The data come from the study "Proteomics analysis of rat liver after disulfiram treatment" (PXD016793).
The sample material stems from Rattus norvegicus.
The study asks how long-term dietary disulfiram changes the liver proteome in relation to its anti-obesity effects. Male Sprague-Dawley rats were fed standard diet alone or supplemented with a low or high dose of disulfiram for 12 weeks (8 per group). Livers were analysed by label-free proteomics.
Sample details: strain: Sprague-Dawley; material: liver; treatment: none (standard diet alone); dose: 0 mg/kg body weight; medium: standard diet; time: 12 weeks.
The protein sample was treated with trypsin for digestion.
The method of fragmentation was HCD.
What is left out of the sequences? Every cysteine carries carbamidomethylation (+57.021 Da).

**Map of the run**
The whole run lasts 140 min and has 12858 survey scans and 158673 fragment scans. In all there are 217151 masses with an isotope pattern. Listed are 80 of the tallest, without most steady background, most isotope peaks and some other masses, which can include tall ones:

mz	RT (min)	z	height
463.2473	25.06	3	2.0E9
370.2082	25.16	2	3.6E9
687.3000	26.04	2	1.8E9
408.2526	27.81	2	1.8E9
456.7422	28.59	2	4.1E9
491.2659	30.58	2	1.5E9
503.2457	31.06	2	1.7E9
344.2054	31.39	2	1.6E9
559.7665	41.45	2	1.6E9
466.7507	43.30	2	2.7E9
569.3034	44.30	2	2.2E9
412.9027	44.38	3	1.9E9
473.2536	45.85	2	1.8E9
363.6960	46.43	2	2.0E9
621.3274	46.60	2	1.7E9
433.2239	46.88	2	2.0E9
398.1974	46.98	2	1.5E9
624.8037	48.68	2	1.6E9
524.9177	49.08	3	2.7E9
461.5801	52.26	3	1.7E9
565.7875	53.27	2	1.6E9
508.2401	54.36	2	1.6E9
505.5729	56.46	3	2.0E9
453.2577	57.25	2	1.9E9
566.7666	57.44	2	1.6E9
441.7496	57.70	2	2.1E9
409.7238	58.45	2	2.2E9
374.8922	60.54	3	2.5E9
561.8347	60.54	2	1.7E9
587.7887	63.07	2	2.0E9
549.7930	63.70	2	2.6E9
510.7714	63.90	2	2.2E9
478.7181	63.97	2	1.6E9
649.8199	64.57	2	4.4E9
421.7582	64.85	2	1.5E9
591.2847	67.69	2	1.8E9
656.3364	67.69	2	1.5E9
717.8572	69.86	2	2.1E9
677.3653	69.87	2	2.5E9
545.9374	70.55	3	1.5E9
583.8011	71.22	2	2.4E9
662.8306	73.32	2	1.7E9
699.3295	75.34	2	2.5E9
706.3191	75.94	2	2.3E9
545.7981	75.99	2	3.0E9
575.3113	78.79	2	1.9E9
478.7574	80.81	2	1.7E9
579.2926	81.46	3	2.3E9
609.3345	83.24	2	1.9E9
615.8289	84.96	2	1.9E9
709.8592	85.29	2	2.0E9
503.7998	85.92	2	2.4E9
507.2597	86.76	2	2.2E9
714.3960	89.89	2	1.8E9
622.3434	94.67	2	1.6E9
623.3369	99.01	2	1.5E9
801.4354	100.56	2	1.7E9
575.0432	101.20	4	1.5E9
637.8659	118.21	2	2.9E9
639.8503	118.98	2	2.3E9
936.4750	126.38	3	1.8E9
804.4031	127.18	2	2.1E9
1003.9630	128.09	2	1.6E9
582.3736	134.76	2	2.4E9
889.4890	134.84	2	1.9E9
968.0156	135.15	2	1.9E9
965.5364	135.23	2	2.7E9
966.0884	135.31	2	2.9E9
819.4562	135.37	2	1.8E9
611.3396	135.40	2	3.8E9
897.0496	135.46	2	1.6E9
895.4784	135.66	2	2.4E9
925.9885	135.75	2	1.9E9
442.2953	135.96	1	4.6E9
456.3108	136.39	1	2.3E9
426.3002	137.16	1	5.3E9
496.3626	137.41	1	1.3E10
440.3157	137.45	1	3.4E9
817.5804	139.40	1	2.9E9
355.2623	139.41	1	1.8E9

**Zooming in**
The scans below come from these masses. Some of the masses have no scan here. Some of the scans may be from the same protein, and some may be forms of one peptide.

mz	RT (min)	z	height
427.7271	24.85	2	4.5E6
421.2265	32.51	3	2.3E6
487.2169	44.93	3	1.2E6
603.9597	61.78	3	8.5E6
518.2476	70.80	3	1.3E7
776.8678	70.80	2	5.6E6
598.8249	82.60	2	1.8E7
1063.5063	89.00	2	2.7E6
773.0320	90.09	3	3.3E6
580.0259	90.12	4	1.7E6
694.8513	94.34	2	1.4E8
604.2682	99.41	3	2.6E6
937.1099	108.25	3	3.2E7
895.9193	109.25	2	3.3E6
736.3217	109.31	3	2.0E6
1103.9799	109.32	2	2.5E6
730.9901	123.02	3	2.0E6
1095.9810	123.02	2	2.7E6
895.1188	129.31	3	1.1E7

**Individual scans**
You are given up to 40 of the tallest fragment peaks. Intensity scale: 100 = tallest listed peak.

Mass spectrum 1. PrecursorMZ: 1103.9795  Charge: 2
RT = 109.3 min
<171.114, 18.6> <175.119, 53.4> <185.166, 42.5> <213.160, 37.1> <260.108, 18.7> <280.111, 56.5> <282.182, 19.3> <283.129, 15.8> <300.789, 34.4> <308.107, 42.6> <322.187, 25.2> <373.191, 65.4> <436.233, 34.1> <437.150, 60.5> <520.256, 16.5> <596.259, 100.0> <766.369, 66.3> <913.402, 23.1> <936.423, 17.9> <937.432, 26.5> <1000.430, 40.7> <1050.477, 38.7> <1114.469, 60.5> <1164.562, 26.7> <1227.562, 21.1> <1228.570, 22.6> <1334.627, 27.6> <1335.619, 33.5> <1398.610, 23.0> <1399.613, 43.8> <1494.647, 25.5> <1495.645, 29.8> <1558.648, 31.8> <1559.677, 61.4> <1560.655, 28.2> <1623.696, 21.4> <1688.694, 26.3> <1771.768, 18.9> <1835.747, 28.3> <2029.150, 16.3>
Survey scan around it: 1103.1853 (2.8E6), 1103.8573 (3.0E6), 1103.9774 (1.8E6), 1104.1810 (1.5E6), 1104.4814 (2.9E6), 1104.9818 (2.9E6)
Top candidate: LVCFECGNLNSM(+15.99)GICNFR 0.99
From: Urinary protein 4 (LOC100360095, D3ZIF6)
Fragment ions:
<171.114, 18.6>(int GI) <175.119, 53.4>(y1) <185.166, 42.5>(a2) <213.160, 37.1>(b2) <260.108, 18.7>(int VC) <280.111, 56.5>(int CF-CO) <282.182, 19.3>(?) <283.129, 15.8>(?) <300.789, 34.4>(?) <308.107, 42.6>(int CF) <322.187, 25.2>(y2) <373.191, 65.4>(b3) <436.233, 34.1>(y3) <437.150, 60.5>(int CFE) <520.256, 16.5>(b4) <596.259, 100.0>(y4) <766.369, 66.3>(y6) <913.402, 23.1>(y7) <936.423, 17.9>(?) <937.432, 26.5>(?) <1000.430, 40.7>(y8) <1050.477, 38.7>(y9-CH4SO) <1114.469, 60.5>(y9) <1164.562, 26.7>(?) <1227.562, 21.1>(y10) <1228.570, 22.6>(y10 13C) <1334.627, 27.6>(y12-CH4SO) <1335.619, 33.5>(y12-CH4SO 13C) <1398.610, 23.0>(y12) <1399.613, 43.8>(?) <1494.647, 25.5>(y13-CH4SO) <1495.645, 29.8>(y13-CH4SO 13C) <1558.648, 31.8>(y13) <1559.677, 61.4>(?) <1560.655, 28.2>(?) <1623.696, 21.4>(y14-CH4SO) <1688.694, 26.3>(?) <1771.768, 18.9>(?) <1835.747, 28.3>(?) <2029.150, 16.3>(?)

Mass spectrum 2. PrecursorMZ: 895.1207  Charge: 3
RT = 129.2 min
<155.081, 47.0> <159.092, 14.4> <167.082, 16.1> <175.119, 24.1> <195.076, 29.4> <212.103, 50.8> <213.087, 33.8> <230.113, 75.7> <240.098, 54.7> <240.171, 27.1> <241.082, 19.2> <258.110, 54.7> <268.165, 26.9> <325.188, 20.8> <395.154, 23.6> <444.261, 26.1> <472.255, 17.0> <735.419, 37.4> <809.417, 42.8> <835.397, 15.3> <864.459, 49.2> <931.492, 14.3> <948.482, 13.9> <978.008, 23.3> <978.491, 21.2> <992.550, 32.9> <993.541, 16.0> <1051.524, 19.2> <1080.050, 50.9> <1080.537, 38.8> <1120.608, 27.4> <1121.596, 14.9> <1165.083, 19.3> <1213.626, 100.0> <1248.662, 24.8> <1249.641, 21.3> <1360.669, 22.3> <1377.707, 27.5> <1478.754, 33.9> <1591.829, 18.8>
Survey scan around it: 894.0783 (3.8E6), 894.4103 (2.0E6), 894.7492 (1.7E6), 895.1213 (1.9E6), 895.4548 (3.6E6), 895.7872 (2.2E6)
Top candidate: QEPGLGFSFELTEQQKEFQTIAR 0.99
From: Medium-chain specific acyl-CoA dehydrogenase, mitochondrial (Acadm, P08503)
Fragment ions:
<155.081, 47.0>(int PG) <159.092, 14.4>(?) <167.082, 16.1>(?) <175.119, 24.1>(y1) <195.076, 29.4>(?) <212.103, 50.8>(?) <213.087, 33.8>(?) <230.113, 75.7>(a2) <240.098, 54.7>(b2-H2O) <240.171, 27.1>(?) <241.082, 19.2>(b2-NH3) <258.110, 54.7>(b2) <268.165, 26.9>(int PGL) <325.188, 20.8>(int PGLG) <395.154, 23.6>(b4-NH3) <444.261, 26.1>(?) <472.255, 17.0>(int PGLGF) <735.419, 37.4>(y6) <809.417, 42.8>(y21+++) <835.397, 15.3>(?) <864.459, 49.2>(y7) <931.492, 14.3>(?) <948.482, 13.9>(?) <978.008, 23.3>(y16++) <978.491, 21.2>(?) <992.550, 32.9>(y8) <993.541, 16.0>(?) <1051.524, 19.2>(y17++) <1080.050, 50.9>(y18++) <1080.537, 38.8>(?) <1120.608, 27.4>(y9) <1121.596, 14.9>(?) <1165.083, 19.3>(y20++) <1213.626, 100.0>(y21++) <1248.662, 24.8>(y10) <1249.641, 21.3>(?) <1360.669, 22.3>(y11-NH3) <1377.707, 27.5>(y11) <1478.754, 33.9>(y12) <1591.829, 18.8>(y13)

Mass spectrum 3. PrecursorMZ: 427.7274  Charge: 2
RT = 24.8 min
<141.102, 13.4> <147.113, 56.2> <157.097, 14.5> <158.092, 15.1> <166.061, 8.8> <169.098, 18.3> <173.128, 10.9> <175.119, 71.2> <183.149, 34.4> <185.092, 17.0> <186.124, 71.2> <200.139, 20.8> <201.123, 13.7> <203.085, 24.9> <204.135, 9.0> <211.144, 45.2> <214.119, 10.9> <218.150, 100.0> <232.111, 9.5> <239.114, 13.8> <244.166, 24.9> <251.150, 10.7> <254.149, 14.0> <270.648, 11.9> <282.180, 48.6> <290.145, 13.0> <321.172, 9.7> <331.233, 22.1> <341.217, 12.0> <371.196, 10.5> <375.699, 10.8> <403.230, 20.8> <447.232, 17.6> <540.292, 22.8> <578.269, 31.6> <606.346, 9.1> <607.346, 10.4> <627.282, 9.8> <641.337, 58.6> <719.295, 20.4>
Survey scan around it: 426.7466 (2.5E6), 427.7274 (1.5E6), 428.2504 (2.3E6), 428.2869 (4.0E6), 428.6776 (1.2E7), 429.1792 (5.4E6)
Top candidate: NVTHIDR 0.98
From: 2-methoxy-6-polyprenyl-1,4-benzoquinol methylase, mitochondrial (Coq5, Q4G064)
Fragment ions:
<141.102, 13.4>(?) <147.113, 56.2>(?) <157.097, 14.5>(?) <158.092, 15.1>(y1-NH3) <166.061, 8.8>(?) <169.098, 18.3>(?) <173.128, 10.9>(?) <175.119, 71.2>(y1) <183.149, 34.4>(?) <185.092, 17.0>(?) <186.124, 71.2>(a2) <200.139, 20.8>(?) <201.123, 13.7>(?) <203.085, 24.9>(?) <204.135, 9.0>(?) <211.144, 45.2>(?) <214.119, 10.9>(b2) <218.150, 100.0>(?) <232.111, 9.5>(?) <239.114, 13.8>(?) <244.166, 24.9>(?) <251.150, 10.7>(?) <254.149, 14.0>(?) <270.648, 11.9>(y4++) <282.180, 48.6>(?) <290.145, 13.0>(y2) <321.172, 9.7>(y5++) <331.233, 22.1>(?) <341.217, 12.0>(?) <371.196, 10.5>(?) <375.699, 10.8>(?) <403.230, 20.8>(y3) <447.232, 17.6>(?) <540.292, 22.8>(y4) <578.269, 31.6>(?) <606.346, 9.1>(?) <607.346, 10.4>(?) <627.282, 9.8>(?) <641.337, 58.6>(y5) <719.295, 20.4>(?)

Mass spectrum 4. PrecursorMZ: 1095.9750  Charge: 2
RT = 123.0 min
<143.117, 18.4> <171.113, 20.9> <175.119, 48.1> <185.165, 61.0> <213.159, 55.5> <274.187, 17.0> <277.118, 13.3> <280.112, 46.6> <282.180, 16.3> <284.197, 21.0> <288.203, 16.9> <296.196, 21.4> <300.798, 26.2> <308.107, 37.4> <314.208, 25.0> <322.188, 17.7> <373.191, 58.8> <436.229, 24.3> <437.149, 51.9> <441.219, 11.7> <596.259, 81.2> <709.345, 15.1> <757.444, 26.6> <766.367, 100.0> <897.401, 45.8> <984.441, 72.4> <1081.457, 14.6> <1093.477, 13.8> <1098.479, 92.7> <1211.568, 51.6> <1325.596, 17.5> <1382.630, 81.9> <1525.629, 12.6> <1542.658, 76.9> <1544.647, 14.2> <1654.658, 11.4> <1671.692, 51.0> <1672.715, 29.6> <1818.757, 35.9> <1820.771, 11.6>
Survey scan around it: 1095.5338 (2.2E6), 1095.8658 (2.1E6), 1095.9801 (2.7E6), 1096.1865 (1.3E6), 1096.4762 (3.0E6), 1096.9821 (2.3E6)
Compared with scan 1, this peptide measures about 16.01 Da lighter. Recurring here: that scan's b2, b3, y1, y2, y3, y4 and y6. Moved by the same mass: scan 1's y7 to 897.401, y8 to 984.441, y9 to 1098.479, y10 to 1211.568, y12 to 1382.630.
Top candidate: LVCFECGNLNSMGICNFR 0.90
From: Urinary protein 4 (LOC100360095, D3ZIF6)
Fragment ions:
<143.117, 18.4>(int GI-CO) <171.113, 20.9>(int GI) <175.119, 48.1>(y1) <185.165, 61.0>(a2) <213.159, 55.5>(b2) <274.187, 17.0>(?) <277.118, 13.3>(int FE) <280.112, 46.6>(int CF-CO) <282.180, 16.3>(?) <284.197, 21.0>(?) <288.203, 16.9>(?) <296.196, 21.4>(?) <300.798, 26.2>(?) <308.107, 37.4>(int CF) <314.208, 25.0>(?) <322.188, 17.7>(y2) <373.191, 58.8>(b3) <436.229, 24.3>(y3) <437.149, 51.9>(int CFE) <441.219, 11.7>(?) <596.259, 81.2>(y4) <709.345, 15.1>(y5) <757.444, 26.6>(?) <766.367, 100.0>(y6) <897.401, 45.8>(y7) <984.441, 72.4>(y8) <1081.457, 14.6>(y9-NH3) <1093.477, 13.8>(b9) <1098.479, 92.7>(y9) <1211.568, 51.6>(y10) <1325.596, 17.5>(y11) <1382.630, 81.9>(y12) <1525.629, 12.6>(y13-NH3) <1542.658, 76.9>(y13) <1544.647, 14.2>(?) <1654.658, 11.4>(y14-NH3) <1671.692, 51.0>(y14) <1672.715, 29.6>(?) <1818.757, 35.9>(y15) <1820.771, 11.6>(?)

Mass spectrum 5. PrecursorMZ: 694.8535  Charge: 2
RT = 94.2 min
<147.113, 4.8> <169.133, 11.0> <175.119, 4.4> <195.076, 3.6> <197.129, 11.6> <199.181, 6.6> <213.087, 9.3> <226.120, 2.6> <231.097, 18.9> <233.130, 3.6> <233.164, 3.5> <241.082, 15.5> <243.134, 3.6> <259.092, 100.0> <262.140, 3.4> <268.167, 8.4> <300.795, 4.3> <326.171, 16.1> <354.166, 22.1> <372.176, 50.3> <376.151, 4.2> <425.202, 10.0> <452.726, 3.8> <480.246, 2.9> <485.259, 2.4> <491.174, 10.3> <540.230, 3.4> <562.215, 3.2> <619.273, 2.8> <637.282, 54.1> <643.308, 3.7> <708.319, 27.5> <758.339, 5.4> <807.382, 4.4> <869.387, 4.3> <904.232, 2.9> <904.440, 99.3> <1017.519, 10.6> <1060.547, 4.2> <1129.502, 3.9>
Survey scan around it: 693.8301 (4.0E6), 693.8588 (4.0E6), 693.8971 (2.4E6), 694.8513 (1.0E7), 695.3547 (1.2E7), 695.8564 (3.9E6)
Top candidate: EEIIPVAPDYDK 0.99
From: Medium-chain specific acyl-CoA dehydrogenase, mitochondrial (Acadm, P08503)
Fragment ions:
<147.113, 4.8>(y1) <169.133, 11.0>(int PV-CO) <175.119, 4.4>(?) <195.076, 3.6>(?) <197.129, 11.6>(int PV) <199.181, 6.6>(?) <213.087, 9.3>(int PD) <226.120, 2.6>(?) <231.097, 18.9>(a2) <233.130, 3.6>(?) <233.164, 3.5>(?) <241.082, 15.5>(b2-H2O) <243.134, 3.6>(int EI) <259.092, 100.0>(b2) <262.140, 3.4>(y2) <268.167, 8.4>(int PVA) <300.795, 4.3>(?) <326.171, 16.1>(?) <354.166, 22.1>(b3-H2O) <372.176, 50.3>(b3) <376.151, 4.2>(int PDY) <425.202, 10.0>(y3) <452.726, 3.8>(y8++) <480.246, 2.9>(int PVAPD) <485.259, 2.4>(b4) <491.174, 10.3>(int PDYD) <540.230, 3.4>(y4) <562.215, 3.2>(?) <619.273, 2.8>(y5-H2O) <637.282, 54.1>(y5) <643.308, 3.7>(int PVAPDY) <708.319, 27.5>(y6) <758.339, 5.4>(?) <807.382, 4.4>(y7) <869.387, 4.3>(?) <904.232, 2.9>(?) <904.440, 99.3>(y8) <1017.519, 10.6>(y9) <1060.547, 4.2>(?) <1129.502, 3.9>(?)

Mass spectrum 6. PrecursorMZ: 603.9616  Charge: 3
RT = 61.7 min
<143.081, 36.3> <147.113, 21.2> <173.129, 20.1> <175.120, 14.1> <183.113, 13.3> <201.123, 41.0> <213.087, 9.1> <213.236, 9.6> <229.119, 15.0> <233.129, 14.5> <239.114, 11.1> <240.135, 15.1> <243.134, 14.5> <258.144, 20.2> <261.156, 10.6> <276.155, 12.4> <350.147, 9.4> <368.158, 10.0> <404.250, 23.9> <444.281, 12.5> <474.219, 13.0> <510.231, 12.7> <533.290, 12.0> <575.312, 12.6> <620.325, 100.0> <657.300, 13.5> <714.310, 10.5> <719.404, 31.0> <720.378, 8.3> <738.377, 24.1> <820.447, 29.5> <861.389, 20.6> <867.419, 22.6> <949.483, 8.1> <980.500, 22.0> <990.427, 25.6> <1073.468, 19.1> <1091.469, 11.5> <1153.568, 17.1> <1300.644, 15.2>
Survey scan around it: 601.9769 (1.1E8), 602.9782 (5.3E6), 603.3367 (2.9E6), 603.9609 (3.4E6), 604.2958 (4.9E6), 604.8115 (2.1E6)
Top candidate: AAETHFGFETVSEKEK 0.99
From: 2-methoxy-6-polyprenyl-1,4-benzoquinol methylase, mitochondrial (Coq5, Q4G064)
Fragment ions:
<143.081, 36.3>(b2) <147.113, 21.2>(y1) <173.129, 20.1>(int TV-CO) <175.120, 14.1>(?) <183.113, 13.3>(int TV-H2O) <201.123, 41.0>(int TV) <213.087, 9.1>(?) <213.236, 9.6>(?) <229.119, 15.0>(?) <233.129, 14.5>(?) <239.114, 11.1>(int TH) <240.135, 15.1>(?) <243.134, 14.5>(?) <258.144, 20.2>(y2-H2O) <261.156, 10.6>(?) <276.155, 12.4>(y2) <350.147, 9.4>(int ETH-H2O) <368.158, 10.0>(int ETH) <404.250, 23.9>(y3) <444.281, 12.5>(?) <474.219, 13.0>(int SEKE) <510.231, 12.7>(b5) <533.290, 12.0>(y4) <575.312, 12.6>(?) <620.325, 100.0>(y5) <657.300, 13.5>(b6) <714.310, 10.5>(b7) <719.404, 31.0>(?) <720.378, 8.3>(?) <738.377, 24.1>(?) <820.447, 29.5>(y7) <861.389, 20.6>(b8) <867.419, 22.6>(?) <949.483, 8.1>(y8) <980.500, 22.0>(?) <990.427, 25.6>(b9) <1073.468, 19.1>(b10-H2O) <1091.469, 11.5>(b10) <1153.568, 17.1>(y10) <1300.644, 15.2>(y11)
Looks chimeric with: EVLEYNTVGGK (2+, m/z 604.81): b2 229.119, y3 261.156, y6 575.312, y7 738.377, y8 867.419, y9 980.500

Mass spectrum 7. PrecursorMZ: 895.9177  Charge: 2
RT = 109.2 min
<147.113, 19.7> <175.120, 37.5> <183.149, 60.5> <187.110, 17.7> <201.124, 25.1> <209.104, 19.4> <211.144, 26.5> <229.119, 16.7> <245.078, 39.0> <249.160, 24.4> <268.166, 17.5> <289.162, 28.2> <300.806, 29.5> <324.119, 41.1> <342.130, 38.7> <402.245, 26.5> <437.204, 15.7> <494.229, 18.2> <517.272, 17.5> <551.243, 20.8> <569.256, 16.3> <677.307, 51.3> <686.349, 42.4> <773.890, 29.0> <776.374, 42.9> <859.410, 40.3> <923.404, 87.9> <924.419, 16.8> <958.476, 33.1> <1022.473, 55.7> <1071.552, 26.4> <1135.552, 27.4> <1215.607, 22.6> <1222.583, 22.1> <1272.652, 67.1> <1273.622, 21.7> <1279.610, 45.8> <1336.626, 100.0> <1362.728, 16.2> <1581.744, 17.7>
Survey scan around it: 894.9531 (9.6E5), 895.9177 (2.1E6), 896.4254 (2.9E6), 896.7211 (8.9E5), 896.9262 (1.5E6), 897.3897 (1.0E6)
Top candidate: EDPLGGSLVM(+15.99)VCDINR 0.90
From: 2-methoxy-6-polyprenyl-1,4-benzoquinol methylase, mitochondrial (Coq5, Q4G064)
Fragment ions:
<147.113, 19.7>(?) <175.120, 37.5>(y1) <183.149, 60.5>(int PL-CO) <187.110, 17.7>(?) <201.124, 25.1>(int SL) <209.104, 19.4>(?) <211.144, 26.5>(int PL) <229.119, 16.7>(int DI) <245.078, 39.0>(b2) <249.160, 24.4>(?) <268.166, 17.5>(int PLG) <289.162, 28.2>(y2) <300.806, 29.5>(?) <324.119, 41.1>(b3-H2O) <342.130, 38.7>(b3) <402.245, 26.5>(y3) <437.204, 15.7>(b4-H2O) <494.229, 18.2>(b5-H2O) <517.272, 17.5>(y4) <551.243, 20.8>(b6-H2O) <569.256, 16.3>(b6) <677.307, 51.3>(y5) <686.349, 42.4>(?) <773.890, 29.0>(y14++) <776.374, 42.9>(y6) <859.410, 40.3>(y7-CH4SO) <923.404, 87.9>(y7) <924.419, 16.8>(?) <958.476, 33.1>(y8-CH4SO) <1022.473, 55.7>(y8) <1071.552, 26.4>(?) <1135.552, 27.4>(y9) <1215.607, 22.6>(y11-CH4SO) <1222.583, 22.1>(y10) <1272.652, 67.1>(?) <1273.622, 21.7>(?) <1279.610, 45.8>(y11) <1336.626, 100.0>(y12) <1362.728, 16.2>(?) <1581.744, 17.7>(?)

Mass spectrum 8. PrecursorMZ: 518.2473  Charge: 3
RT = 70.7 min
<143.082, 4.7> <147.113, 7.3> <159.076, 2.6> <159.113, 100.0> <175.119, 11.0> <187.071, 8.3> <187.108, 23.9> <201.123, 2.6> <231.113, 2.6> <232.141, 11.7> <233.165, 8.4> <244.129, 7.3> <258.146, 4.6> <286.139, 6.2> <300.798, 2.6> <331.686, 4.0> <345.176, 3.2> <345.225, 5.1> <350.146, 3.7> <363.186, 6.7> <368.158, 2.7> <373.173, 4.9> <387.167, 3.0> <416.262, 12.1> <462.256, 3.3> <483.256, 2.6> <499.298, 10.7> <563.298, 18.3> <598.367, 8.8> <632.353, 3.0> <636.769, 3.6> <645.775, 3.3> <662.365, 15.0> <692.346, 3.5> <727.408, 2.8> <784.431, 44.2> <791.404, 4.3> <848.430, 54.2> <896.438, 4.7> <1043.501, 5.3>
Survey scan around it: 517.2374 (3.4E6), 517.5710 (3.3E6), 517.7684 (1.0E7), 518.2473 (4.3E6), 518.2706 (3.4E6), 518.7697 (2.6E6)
Relative to scan 6, the neutral mass is about 257.14 Da lighter. Recurring here: scan 6's b2 and y1. Shifted by that mass: scan 6's y5 to 363.186 (y3 here), y7 to 563.298 (y5 here), y8 to 692.346 (y6 here), y10 to 896.438 (y8 here), y11 to 1043.501 (y9 here).
Top candidate: AAETHFGFETVSEK 0.99
From: 2-methoxy-6-polyprenyl-1,4-benzoquinol methylase, mitochondrial (Coq5, Q4G064)
Fragment ions:
<143.082, 4.7>(b2) <147.113, 7.3>(y1) <159.076, 2.6>(?) <159.113, 100.0>(?) <175.119, 11.0>(?) <187.071, 8.3>(?) <187.108, 23.9>(?) <201.123, 2.6>(?) <231.113, 2.6>(?) <232.141, 11.7>(?) <233.165, 8.4>(?) <244.129, 7.3>(a3) <258.146, 4.6>(y2-H2O) <286.139, 6.2>(?) <300.798, 2.6>(?) <331.686, 4.0>(?) <345.176, 3.2>(y3-H2O) <345.225, 5.1>(?) <350.146, 3.7>(?) <363.186, 6.7>(y3) <368.158, 2.7>(?) <373.173, 4.9>(b4) <387.167, 3.0>(?) <416.262, 12.1>(?) <462.256, 3.3>(y4) <483.256, 2.6>(?) <499.298, 10.7>(?) <563.298, 18.3>(y5) <598.367, 8.8>(?) <632.353, 3.0>(?) <636.769, 3.6>(?) <645.775, 3.3>(?) <662.365, 15.0>(?) <692.346, 3.5>(y6) <727.408, 2.8>(?) <784.431, 44.2>(?) <791.404, 4.3>(?) <848.430, 54.2>(?) <896.438, 4.7>(y8) <1043.501, 5.3>(y9)

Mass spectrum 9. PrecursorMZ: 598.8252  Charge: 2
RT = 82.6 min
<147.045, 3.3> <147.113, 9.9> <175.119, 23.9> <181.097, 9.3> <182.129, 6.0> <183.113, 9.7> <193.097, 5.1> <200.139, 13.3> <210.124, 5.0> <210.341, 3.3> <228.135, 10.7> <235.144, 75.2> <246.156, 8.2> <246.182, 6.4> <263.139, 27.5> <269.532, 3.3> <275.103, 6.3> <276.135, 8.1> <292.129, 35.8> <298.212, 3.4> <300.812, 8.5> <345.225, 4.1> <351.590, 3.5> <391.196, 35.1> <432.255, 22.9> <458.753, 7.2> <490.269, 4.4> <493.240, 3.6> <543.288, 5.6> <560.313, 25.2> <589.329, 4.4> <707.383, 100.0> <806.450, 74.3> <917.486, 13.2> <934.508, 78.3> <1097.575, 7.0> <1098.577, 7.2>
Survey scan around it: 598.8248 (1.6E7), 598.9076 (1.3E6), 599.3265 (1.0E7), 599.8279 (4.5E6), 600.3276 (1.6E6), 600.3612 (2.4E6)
Top candidate: VYQVFQSVAR 0.99
From: 2-methoxy-6-polyprenyl-1,4-benzoquinol methylase, mitochondrial (Coq5, Q4G064)
Fragment ions:
<147.045, 3.3>(?) <147.113, 9.9>(?) <175.119, 23.9>(y1) <181.097, 9.3>(?) <182.129, 6.0>(?) <183.113, 9.7>(?) <193.097, 5.1>(?) <200.139, 13.3>(int QV-CO) <210.124, 5.0>(?) <210.341, 3.3>(?) <228.135, 10.7>(int QV) <235.144, 75.2>(a2) <246.156, 8.2>(y2) <246.182, 6.4>(?) <263.139, 27.5>(b2) <269.532, 3.3>(?) <275.103, 6.3>(?) <276.135, 8.1>(int FQ) <292.129, 35.8>(int YQ) <298.212, 3.4>(?) <300.812, 8.5>(?) <345.225, 4.1>(y3) <351.590, 3.5>(?) <391.196, 35.1>(b3) <432.255, 22.9>(y4) <458.753, 7.2>(y8-H2O++) <490.269, 4.4>(b4) <493.240, 3.6>(?) <543.288, 5.6>(y5-NH3) <560.313, 25.2>(y5) <589.329, 4.4>(?) <707.383, 100.0>(y6) <806.450, 74.3>(y7) <917.486, 13.2>(y8-NH3) <934.508, 78.3>(y8) <1097.575, 7.0>(y9) <1098.577, 7.2>(y9 13C)

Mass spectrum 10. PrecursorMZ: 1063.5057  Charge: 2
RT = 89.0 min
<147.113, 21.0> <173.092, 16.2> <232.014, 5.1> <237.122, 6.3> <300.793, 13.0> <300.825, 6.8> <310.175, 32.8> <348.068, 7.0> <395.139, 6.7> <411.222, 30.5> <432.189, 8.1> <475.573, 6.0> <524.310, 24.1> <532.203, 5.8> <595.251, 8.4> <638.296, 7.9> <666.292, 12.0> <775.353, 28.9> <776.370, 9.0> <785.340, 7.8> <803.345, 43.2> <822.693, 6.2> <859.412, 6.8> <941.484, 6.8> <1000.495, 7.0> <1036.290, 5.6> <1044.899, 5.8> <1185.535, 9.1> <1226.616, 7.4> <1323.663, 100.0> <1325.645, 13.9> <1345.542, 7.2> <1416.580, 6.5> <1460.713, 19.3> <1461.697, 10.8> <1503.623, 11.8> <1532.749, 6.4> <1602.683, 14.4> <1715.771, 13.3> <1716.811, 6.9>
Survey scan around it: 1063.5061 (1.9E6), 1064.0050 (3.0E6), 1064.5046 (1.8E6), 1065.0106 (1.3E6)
Top candidate: TAVCYAHPGEVCASVLTYK 0.99
From: Urinary protein 4 (LOC100360095, D3ZIF6)
Fragment ions:
<147.113, 21.0>(y1) <173.092, 16.2>(b2) <232.014, 5.1>(?) <237.122, 6.3>(?) <300.793, 13.0>(?) <300.825, 6.8>(?) <310.175, 32.8>(y2) <348.068, 7.0>(?) <395.139, 6.7>(int CYA) <411.222, 30.5>(y3) <432.189, 8.1>(b4) <475.573, 6.0>(?) <524.310, 24.1>(y4) <532.203, 5.8>(?) <595.251, 8.4>(b5) <638.296, 7.9>(a6) <666.292, 12.0>(b6) <775.353, 28.9>(a7) <776.370, 9.0>(?) <785.340, 7.8>(b7-H2O) <803.345, 43.2>(b7) <822.693, 6.2>(?) <859.412, 6.8>(?) <941.484, 6.8>(y8) <1000.495, 7.0>(?) <1036.290, 5.6>(?) <1044.899, 5.8>(?) <1185.535, 9.1>(b11) <1226.616, 7.4>(y11) <1323.663, 100.0>(y12) <1325.645, 13.9>(?) <1345.542, 7.2>(b12) <1416.580, 6.5>(b13) <1460.713, 19.3>(y13) <1461.697, 10.8>(?) <1503.623, 11.8>(b14) <1532.749, 6.4>(?) <1602.683, 14.4>(b15) <1715.771, 13.3>(b16) <1716.811, 6.9>(?)

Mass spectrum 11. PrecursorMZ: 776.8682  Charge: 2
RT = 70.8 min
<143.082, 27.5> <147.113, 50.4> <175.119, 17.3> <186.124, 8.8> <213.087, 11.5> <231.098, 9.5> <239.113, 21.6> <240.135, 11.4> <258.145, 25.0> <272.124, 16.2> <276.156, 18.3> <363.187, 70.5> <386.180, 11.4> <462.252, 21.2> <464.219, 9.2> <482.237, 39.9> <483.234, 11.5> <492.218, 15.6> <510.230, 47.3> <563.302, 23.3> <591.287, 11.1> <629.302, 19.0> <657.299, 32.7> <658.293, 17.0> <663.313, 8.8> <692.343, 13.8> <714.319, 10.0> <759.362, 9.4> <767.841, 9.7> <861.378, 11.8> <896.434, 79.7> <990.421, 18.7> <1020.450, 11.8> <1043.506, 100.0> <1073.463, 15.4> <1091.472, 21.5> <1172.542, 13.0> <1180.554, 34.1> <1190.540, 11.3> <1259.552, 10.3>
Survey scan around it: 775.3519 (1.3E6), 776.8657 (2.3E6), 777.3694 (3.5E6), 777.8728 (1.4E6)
Same neutral mass as scan 8, in a different charge state and at about the same time. The peaks in common include scan 8's b2, y1, y3, y4, y5, y6, y8 and y9.
Top candidate: AAETHFGFETVSEK 0.99
From: 2-methoxy-6-polyprenyl-1,4-benzoquinol methylase, mitochondrial (Coq5, Q4G064)
Fragment ions:
<143.082, 27.5>(b2) <147.113, 50.4>(y1) <175.119, 17.3>(?) <186.124, 8.8>(?) <213.087, 11.5>(int ET-H2O) <231.098, 9.5>(int ET) <239.113, 21.6>(int TH) <240.135, 11.4>(?) <258.145, 25.0>(y2-H2O) <272.124, 16.2>(b3) <276.156, 18.3>(y2) <363.187, 70.5>(y3) <386.180, 11.4>(int THF) <462.252, 21.2>(y4) <464.219, 9.2>(?) <482.237, 39.9>(a5) <483.234, 11.5>(?) <492.218, 15.6>(b5-H2O) <510.230, 47.3>(b5) <563.302, 23.3>(y5) <591.287, 11.1>(?) <629.302, 19.0>(a6) <657.299, 32.7>(b6) <658.293, 17.0>(?) <663.313, 8.8>(?) <692.343, 13.8>(y6) <714.319, 10.0>(b7) <759.362, 9.4>(?) <767.841, 9.7>(?) <861.378, 11.8>(b8) <896.434, 79.7>(y8) <990.421, 18.7>(b9) <1020.450, 11.8>(?) <1043.506, 100.0>(y9) <1073.463, 15.4>(b10-H2O) <1091.472, 21.5>(b10) <1172.542, 13.0>(b11-H2O) <1180.554, 34.1>(y10) <1190.540, 11.3>(b11) <1259.552, 10.3>(b12-H2O)

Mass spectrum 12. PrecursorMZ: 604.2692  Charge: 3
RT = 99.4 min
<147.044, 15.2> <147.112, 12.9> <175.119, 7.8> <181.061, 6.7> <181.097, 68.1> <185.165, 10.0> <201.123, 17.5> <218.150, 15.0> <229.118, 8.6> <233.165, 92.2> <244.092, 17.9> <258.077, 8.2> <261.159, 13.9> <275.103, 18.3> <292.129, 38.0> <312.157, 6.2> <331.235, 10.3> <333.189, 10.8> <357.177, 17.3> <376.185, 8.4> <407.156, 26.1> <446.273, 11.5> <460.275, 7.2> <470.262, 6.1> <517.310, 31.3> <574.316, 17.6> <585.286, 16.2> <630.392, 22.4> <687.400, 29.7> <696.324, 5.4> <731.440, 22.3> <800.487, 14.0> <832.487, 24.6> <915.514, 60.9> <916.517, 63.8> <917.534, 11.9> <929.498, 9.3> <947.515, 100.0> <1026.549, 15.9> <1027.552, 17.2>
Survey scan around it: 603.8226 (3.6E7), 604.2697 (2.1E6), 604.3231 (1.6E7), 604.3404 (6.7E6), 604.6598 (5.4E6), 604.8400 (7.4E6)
Top candidate: not identified
Part of the spectrum fits: YQDILNEIAK (2+, m/z 603.82): y1 147.112, y2 218.150, b2 292.129, y3 331.235, b3 407.156, y4 460.275, y5 574.316, y6 687.400, y7 800.487, y8 915.514

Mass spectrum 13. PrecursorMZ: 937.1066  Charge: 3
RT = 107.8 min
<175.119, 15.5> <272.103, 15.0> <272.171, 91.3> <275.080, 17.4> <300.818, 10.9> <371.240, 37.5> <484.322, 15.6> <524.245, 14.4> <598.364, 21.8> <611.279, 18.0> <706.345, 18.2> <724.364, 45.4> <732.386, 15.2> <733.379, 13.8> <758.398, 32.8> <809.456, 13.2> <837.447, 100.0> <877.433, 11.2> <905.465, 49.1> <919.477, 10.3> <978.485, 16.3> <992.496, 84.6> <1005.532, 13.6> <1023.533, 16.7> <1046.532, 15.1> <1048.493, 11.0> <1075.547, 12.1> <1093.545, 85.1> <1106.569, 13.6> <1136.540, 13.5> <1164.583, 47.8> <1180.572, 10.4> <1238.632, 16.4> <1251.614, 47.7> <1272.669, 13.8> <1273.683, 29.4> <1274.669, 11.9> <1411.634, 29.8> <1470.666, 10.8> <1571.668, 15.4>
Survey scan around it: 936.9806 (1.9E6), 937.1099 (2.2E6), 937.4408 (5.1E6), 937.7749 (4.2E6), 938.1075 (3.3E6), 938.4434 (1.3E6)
Top candidate: TVEHGSLIVSTNCCSATSFCNIVRP 0.99
From: Urinary protein 4 (LOC100360095, D3ZIF6)
Fragment ions:
<175.119, 15.5>(?) <272.103, 15.0>(?) <272.171, 91.3>(y2) <275.080, 17.4>(int NC) <300.818, 10.9>(?) <371.240, 37.5>(y3) <484.322, 15.6>(y4) <524.245, 14.4>(b5) <598.364, 21.8>(y5) <611.279, 18.0>(b6) <706.345, 18.2>(b7-H2O) <724.364, 45.4>(b7) <732.386, 15.2>(?) <733.379, 13.8>(?) <758.398, 32.8>(y6) <809.456, 13.2>(a8) <837.447, 100.0>(b8) <877.433, 11.2>(?) <905.465, 49.1>(y7) <919.477, 10.3>(?) <978.485, 16.3>(?) <992.496, 84.6>(y8) <1005.532, 13.6>(b10-H2O) <1023.533, 16.7>(b10) <1046.532, 15.1>(?) <1048.493, 11.0>(?) <1075.547, 12.1>(y9-H2O) <1093.545, 85.1>(y9) <1106.569, 13.6>(b11-H2O) <1136.540, 13.5>(?) <1164.583, 47.8>(y10) <1180.572, 10.4>(?) <1238.632, 16.4>(b12) <1251.614, 47.7>(y11) <1272.669, 13.8>(?) <1273.683, 29.4>(?) <1274.669, 11.9>(?) <1411.634, 29.8>(y12) <1470.666, 10.8>(?) <1571.668, 15.4>(y13)

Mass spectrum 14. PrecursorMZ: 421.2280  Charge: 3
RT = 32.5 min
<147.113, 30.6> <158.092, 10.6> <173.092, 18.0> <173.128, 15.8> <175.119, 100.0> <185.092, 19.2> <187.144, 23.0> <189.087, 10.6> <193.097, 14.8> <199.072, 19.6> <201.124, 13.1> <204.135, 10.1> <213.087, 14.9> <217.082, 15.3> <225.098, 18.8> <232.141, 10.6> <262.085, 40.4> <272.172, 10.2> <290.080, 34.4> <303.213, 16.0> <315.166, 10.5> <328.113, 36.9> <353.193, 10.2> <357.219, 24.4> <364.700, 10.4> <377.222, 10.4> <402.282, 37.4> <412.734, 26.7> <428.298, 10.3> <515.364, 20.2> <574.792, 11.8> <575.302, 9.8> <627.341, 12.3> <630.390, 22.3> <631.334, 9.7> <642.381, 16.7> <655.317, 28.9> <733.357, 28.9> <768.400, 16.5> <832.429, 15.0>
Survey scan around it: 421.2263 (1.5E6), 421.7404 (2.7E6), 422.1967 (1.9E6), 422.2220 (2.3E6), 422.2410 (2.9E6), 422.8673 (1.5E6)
Top candidate: LGVSHLGEHQGK 0.99
From: Elongin-A (Eloa, Q63187)
Fragment ions:
<147.113, 30.6>(y1) <158.092, 10.6>(?) <173.092, 18.0>(?) <173.128, 15.8>(?) <175.119, 100.0>(?) <185.092, 19.2>(?) <187.144, 23.0>(?) <189.087, 10.6>(?) <193.097, 14.8>(?) <199.072, 19.6>(?) <201.124, 13.1>(?) <204.135, 10.1>(y2) <213.087, 14.9>(?) <217.082, 15.3>(?) <225.098, 18.8>(?) <232.141, 10.6>(?) <262.085, 40.4>(?) <272.172, 10.2>(?) <290.080, 34.4>(?) <303.213, 16.0>(?) <315.166, 10.5>(y3-NH3) <328.113, 36.9>(?) <353.193, 10.2>(?) <357.219, 24.4>(b4) <364.700, 10.4>(?) <377.222, 10.4>(?) <402.282, 37.4>(?) <412.734, 26.7>(?) <428.298, 10.3>(?) <515.364, 20.2>(?) <574.792, 11.8>(y11++) <575.302, 9.8>(?) <627.341, 12.3>(?) <630.390, 22.3>(?) <631.334, 9.7>(precursor++) <642.381, 16.7>(?) <655.317, 28.9>(y6) <733.357, 28.9>(?) <768.400, 16.5>(y7) <832.429, 15.0>(?)

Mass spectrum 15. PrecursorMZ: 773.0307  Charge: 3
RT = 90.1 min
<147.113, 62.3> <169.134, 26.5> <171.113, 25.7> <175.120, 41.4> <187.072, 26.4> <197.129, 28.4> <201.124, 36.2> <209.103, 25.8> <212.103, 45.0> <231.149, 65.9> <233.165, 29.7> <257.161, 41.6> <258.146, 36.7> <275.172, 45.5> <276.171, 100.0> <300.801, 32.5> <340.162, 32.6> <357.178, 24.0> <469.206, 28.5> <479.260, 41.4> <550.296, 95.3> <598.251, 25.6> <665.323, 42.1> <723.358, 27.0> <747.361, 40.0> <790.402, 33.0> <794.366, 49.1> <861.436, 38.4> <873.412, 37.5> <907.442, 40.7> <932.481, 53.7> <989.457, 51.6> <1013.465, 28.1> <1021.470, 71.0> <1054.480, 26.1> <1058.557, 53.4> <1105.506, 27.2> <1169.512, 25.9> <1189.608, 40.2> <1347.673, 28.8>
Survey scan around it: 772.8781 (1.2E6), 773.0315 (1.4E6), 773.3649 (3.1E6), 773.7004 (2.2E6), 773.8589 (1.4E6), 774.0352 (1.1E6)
Top candidate: KFPNQEEFKDM(+15.99)IEDAGFQK 0.99
From: 2-methoxy-6-polyprenyl-1,4-benzoquinol methylase, mitochondrial (Coq5, Q4G064)
Fragment ions:
<147.113, 62.3>(y1) <169.134, 26.5>(?) <171.113, 25.7>(?) <175.120, 41.4>(?) <187.072, 26.4>(int DA) <197.129, 28.4>(?) <201.124, 36.2>(?) <209.103, 25.8>(?) <212.103, 45.0>(int PN) <231.149, 65.9>(?) <233.165, 29.7>(?) <257.161, 41.6>(y2-H2O) <258.146, 36.7>(y2-NH3) <275.172, 45.5>(y2) <276.171, 100.0>(b2) <300.801, 32.5>(?) <340.162, 32.6>(int PNQ) <357.178, 24.0>(?) <469.206, 28.5>(int PNQE) <479.260, 41.4>(y4) <550.296, 95.3>(y5) <598.251, 25.6>(?) <665.323, 42.1>(y6) <723.358, 27.0>(?) <747.361, 40.0>(?) <790.402, 33.0>(?) <794.366, 49.1>(y7) <861.436, 38.4>(?) <873.412, 37.5>(b7) <907.442, 40.7>(y8) <932.481, 53.7>(?) <989.457, 51.6>(y17-CH4SO++) <1013.465, 28.1>(?) <1021.470, 71.0>(y17++) <1054.480, 26.1>(y9) <1058.557, 53.4>(?) <1105.506, 27.2>(?) <1169.512, 25.9>(y10) <1189.608, 40.2>(?) <1347.673, 28.8>(?)
Looks chimeric with: TPGTGSLAAAVETASGR (2+, m/z 773.39): y1 175.120, b4 357.178, y8 790.402, y9 861.436, y10 932.481, y13 1189.608

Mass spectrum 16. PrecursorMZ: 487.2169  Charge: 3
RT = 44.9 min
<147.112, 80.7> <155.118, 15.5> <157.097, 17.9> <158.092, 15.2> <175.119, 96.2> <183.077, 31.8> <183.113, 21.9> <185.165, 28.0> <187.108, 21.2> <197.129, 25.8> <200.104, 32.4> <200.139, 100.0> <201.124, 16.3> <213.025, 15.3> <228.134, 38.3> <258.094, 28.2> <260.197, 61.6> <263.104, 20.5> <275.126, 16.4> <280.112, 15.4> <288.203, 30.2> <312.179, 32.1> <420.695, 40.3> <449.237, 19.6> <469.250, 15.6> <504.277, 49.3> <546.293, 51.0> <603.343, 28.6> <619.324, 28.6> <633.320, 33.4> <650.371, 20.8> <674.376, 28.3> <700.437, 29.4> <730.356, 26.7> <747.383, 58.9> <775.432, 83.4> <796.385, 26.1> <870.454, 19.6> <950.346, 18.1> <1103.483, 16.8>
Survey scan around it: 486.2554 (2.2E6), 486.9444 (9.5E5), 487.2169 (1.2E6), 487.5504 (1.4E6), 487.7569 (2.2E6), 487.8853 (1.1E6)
Top candidate: VPCCFYSPHHR 0.99
From: Interferon-gamma-inducible GTPase Ifggd2 protein (Irgm2, J7P1Z1)
Fragment ions:
<147.112, 80.7>(?) <155.118, 15.5>(?) <157.097, 17.9>(?) <158.092, 15.2>(y1-NH3) <175.119, 96.2>(y1) <183.077, 31.8>(?) <183.113, 21.9>(?) <185.165, 28.0>(?) <187.108, 21.2>(?) <197.129, 25.8>(b2) <200.104, 32.4>(?) <200.139, 100.0>(?) <201.124, 16.3>(?) <213.025, 15.3>(?) <228.134, 38.3>(?) <258.094, 28.2>(?) <260.197, 61.6>(?) <263.104, 20.5>(?) <275.126, 16.4>(?) <280.112, 15.4>(?) <288.203, 30.2>(?) <312.179, 32.1>(y2) <420.695, 40.3>(?) <449.237, 19.6>(y3) <469.250, 15.6>(?) <504.277, 49.3>(?) <546.293, 51.0>(y4) <603.343, 28.6>(?) <619.324, 28.6>(?) <633.320, 33.4>(y5) <650.371, 20.8>(?) <674.376, 28.3>(?) <700.437, 29.4>(?) <730.356, 26.7>(?) <747.383, 58.9>(?) <775.432, 83.4>(?) <796.385, 26.1>(y6) <870.454, 19.6>(?) <950.346, 18.1>(?) <1103.483, 16.8>(y8)

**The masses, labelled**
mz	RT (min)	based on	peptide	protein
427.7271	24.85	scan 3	NVTHIDR	Coq5
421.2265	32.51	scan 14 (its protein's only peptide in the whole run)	LGVSHLGEHQGK	Eloa (rests on one peptide)
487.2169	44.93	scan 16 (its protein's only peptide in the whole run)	VPCCFYSPHHR	Irgm2 (rests on one peptide)
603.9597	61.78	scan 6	AAETHFGFETVSEKEK	Coq5
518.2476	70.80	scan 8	AAETHFGFETVSEK	Coq5
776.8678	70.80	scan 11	AAETHFGFETVSEK	Coq5
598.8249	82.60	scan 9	VYQVFQSVAR	Coq5
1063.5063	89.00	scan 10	TAVCYAHPGEVCASVLTYK	Urinary protein 4 (D3ZIF6)
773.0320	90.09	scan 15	KFPNQEEFKDM(+15.99)IEDAGFQK	Coq5
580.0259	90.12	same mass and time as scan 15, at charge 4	KFPNQEEFKDM(+15.99)IEDAGFQK	Coq5
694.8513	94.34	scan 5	EEIIPVAPDYDK	Acadm
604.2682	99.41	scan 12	unknown	-
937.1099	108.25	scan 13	TVEHGSLIVSTNCCSATSFCNIVRP	Urinary protein 4 (D3ZIF6)
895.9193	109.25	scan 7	EDPLGGSLVM(+15.99)VCDINR	Coq5
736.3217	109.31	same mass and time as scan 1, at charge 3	LVCFECGNLNSM(+15.99)GICNFR	Urinary protein 4 (D3ZIF6)
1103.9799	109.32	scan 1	LVCFECGNLNSM(+15.99)GICNFR	Urinary protein 4 (D3ZIF6)
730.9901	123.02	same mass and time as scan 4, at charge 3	LVCFECGNLNSMGICNFR	Urinary protein 4 (D3ZIF6)
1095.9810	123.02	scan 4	LVCFECGNLNSMGICNFR	Urinary protein 4 (D3ZIF6)
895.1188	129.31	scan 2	QEPGLGFSFELTEQQKEFQTIAR	Acadm

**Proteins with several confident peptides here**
- Scans 1, 4, 10 and 13: 3 peptides of Urinary protein 4 (LOC100360095, D3ZIF6). These scans cover residues 22-58 and 76-100 of its 100 residues.
- Scans 2 and 5: 2 peptides of Medium-chain specific acyl-CoA dehydrogenase, mitochondrial (Acadm, P08503). These scans cover residues 31-53 and 58-69 of its 421 residues.
- Scans 3, 6, 7, 8, 9, 11 and 15: 6 peptides of 2-methoxy-6-polyprenyl-1,4-benzoquinol methylase, mitochondrial (Coq5, Q4G064). These scans cover residues 49-64, 68-77, 159-174, 221-227 and 290-308 of its 327 residues.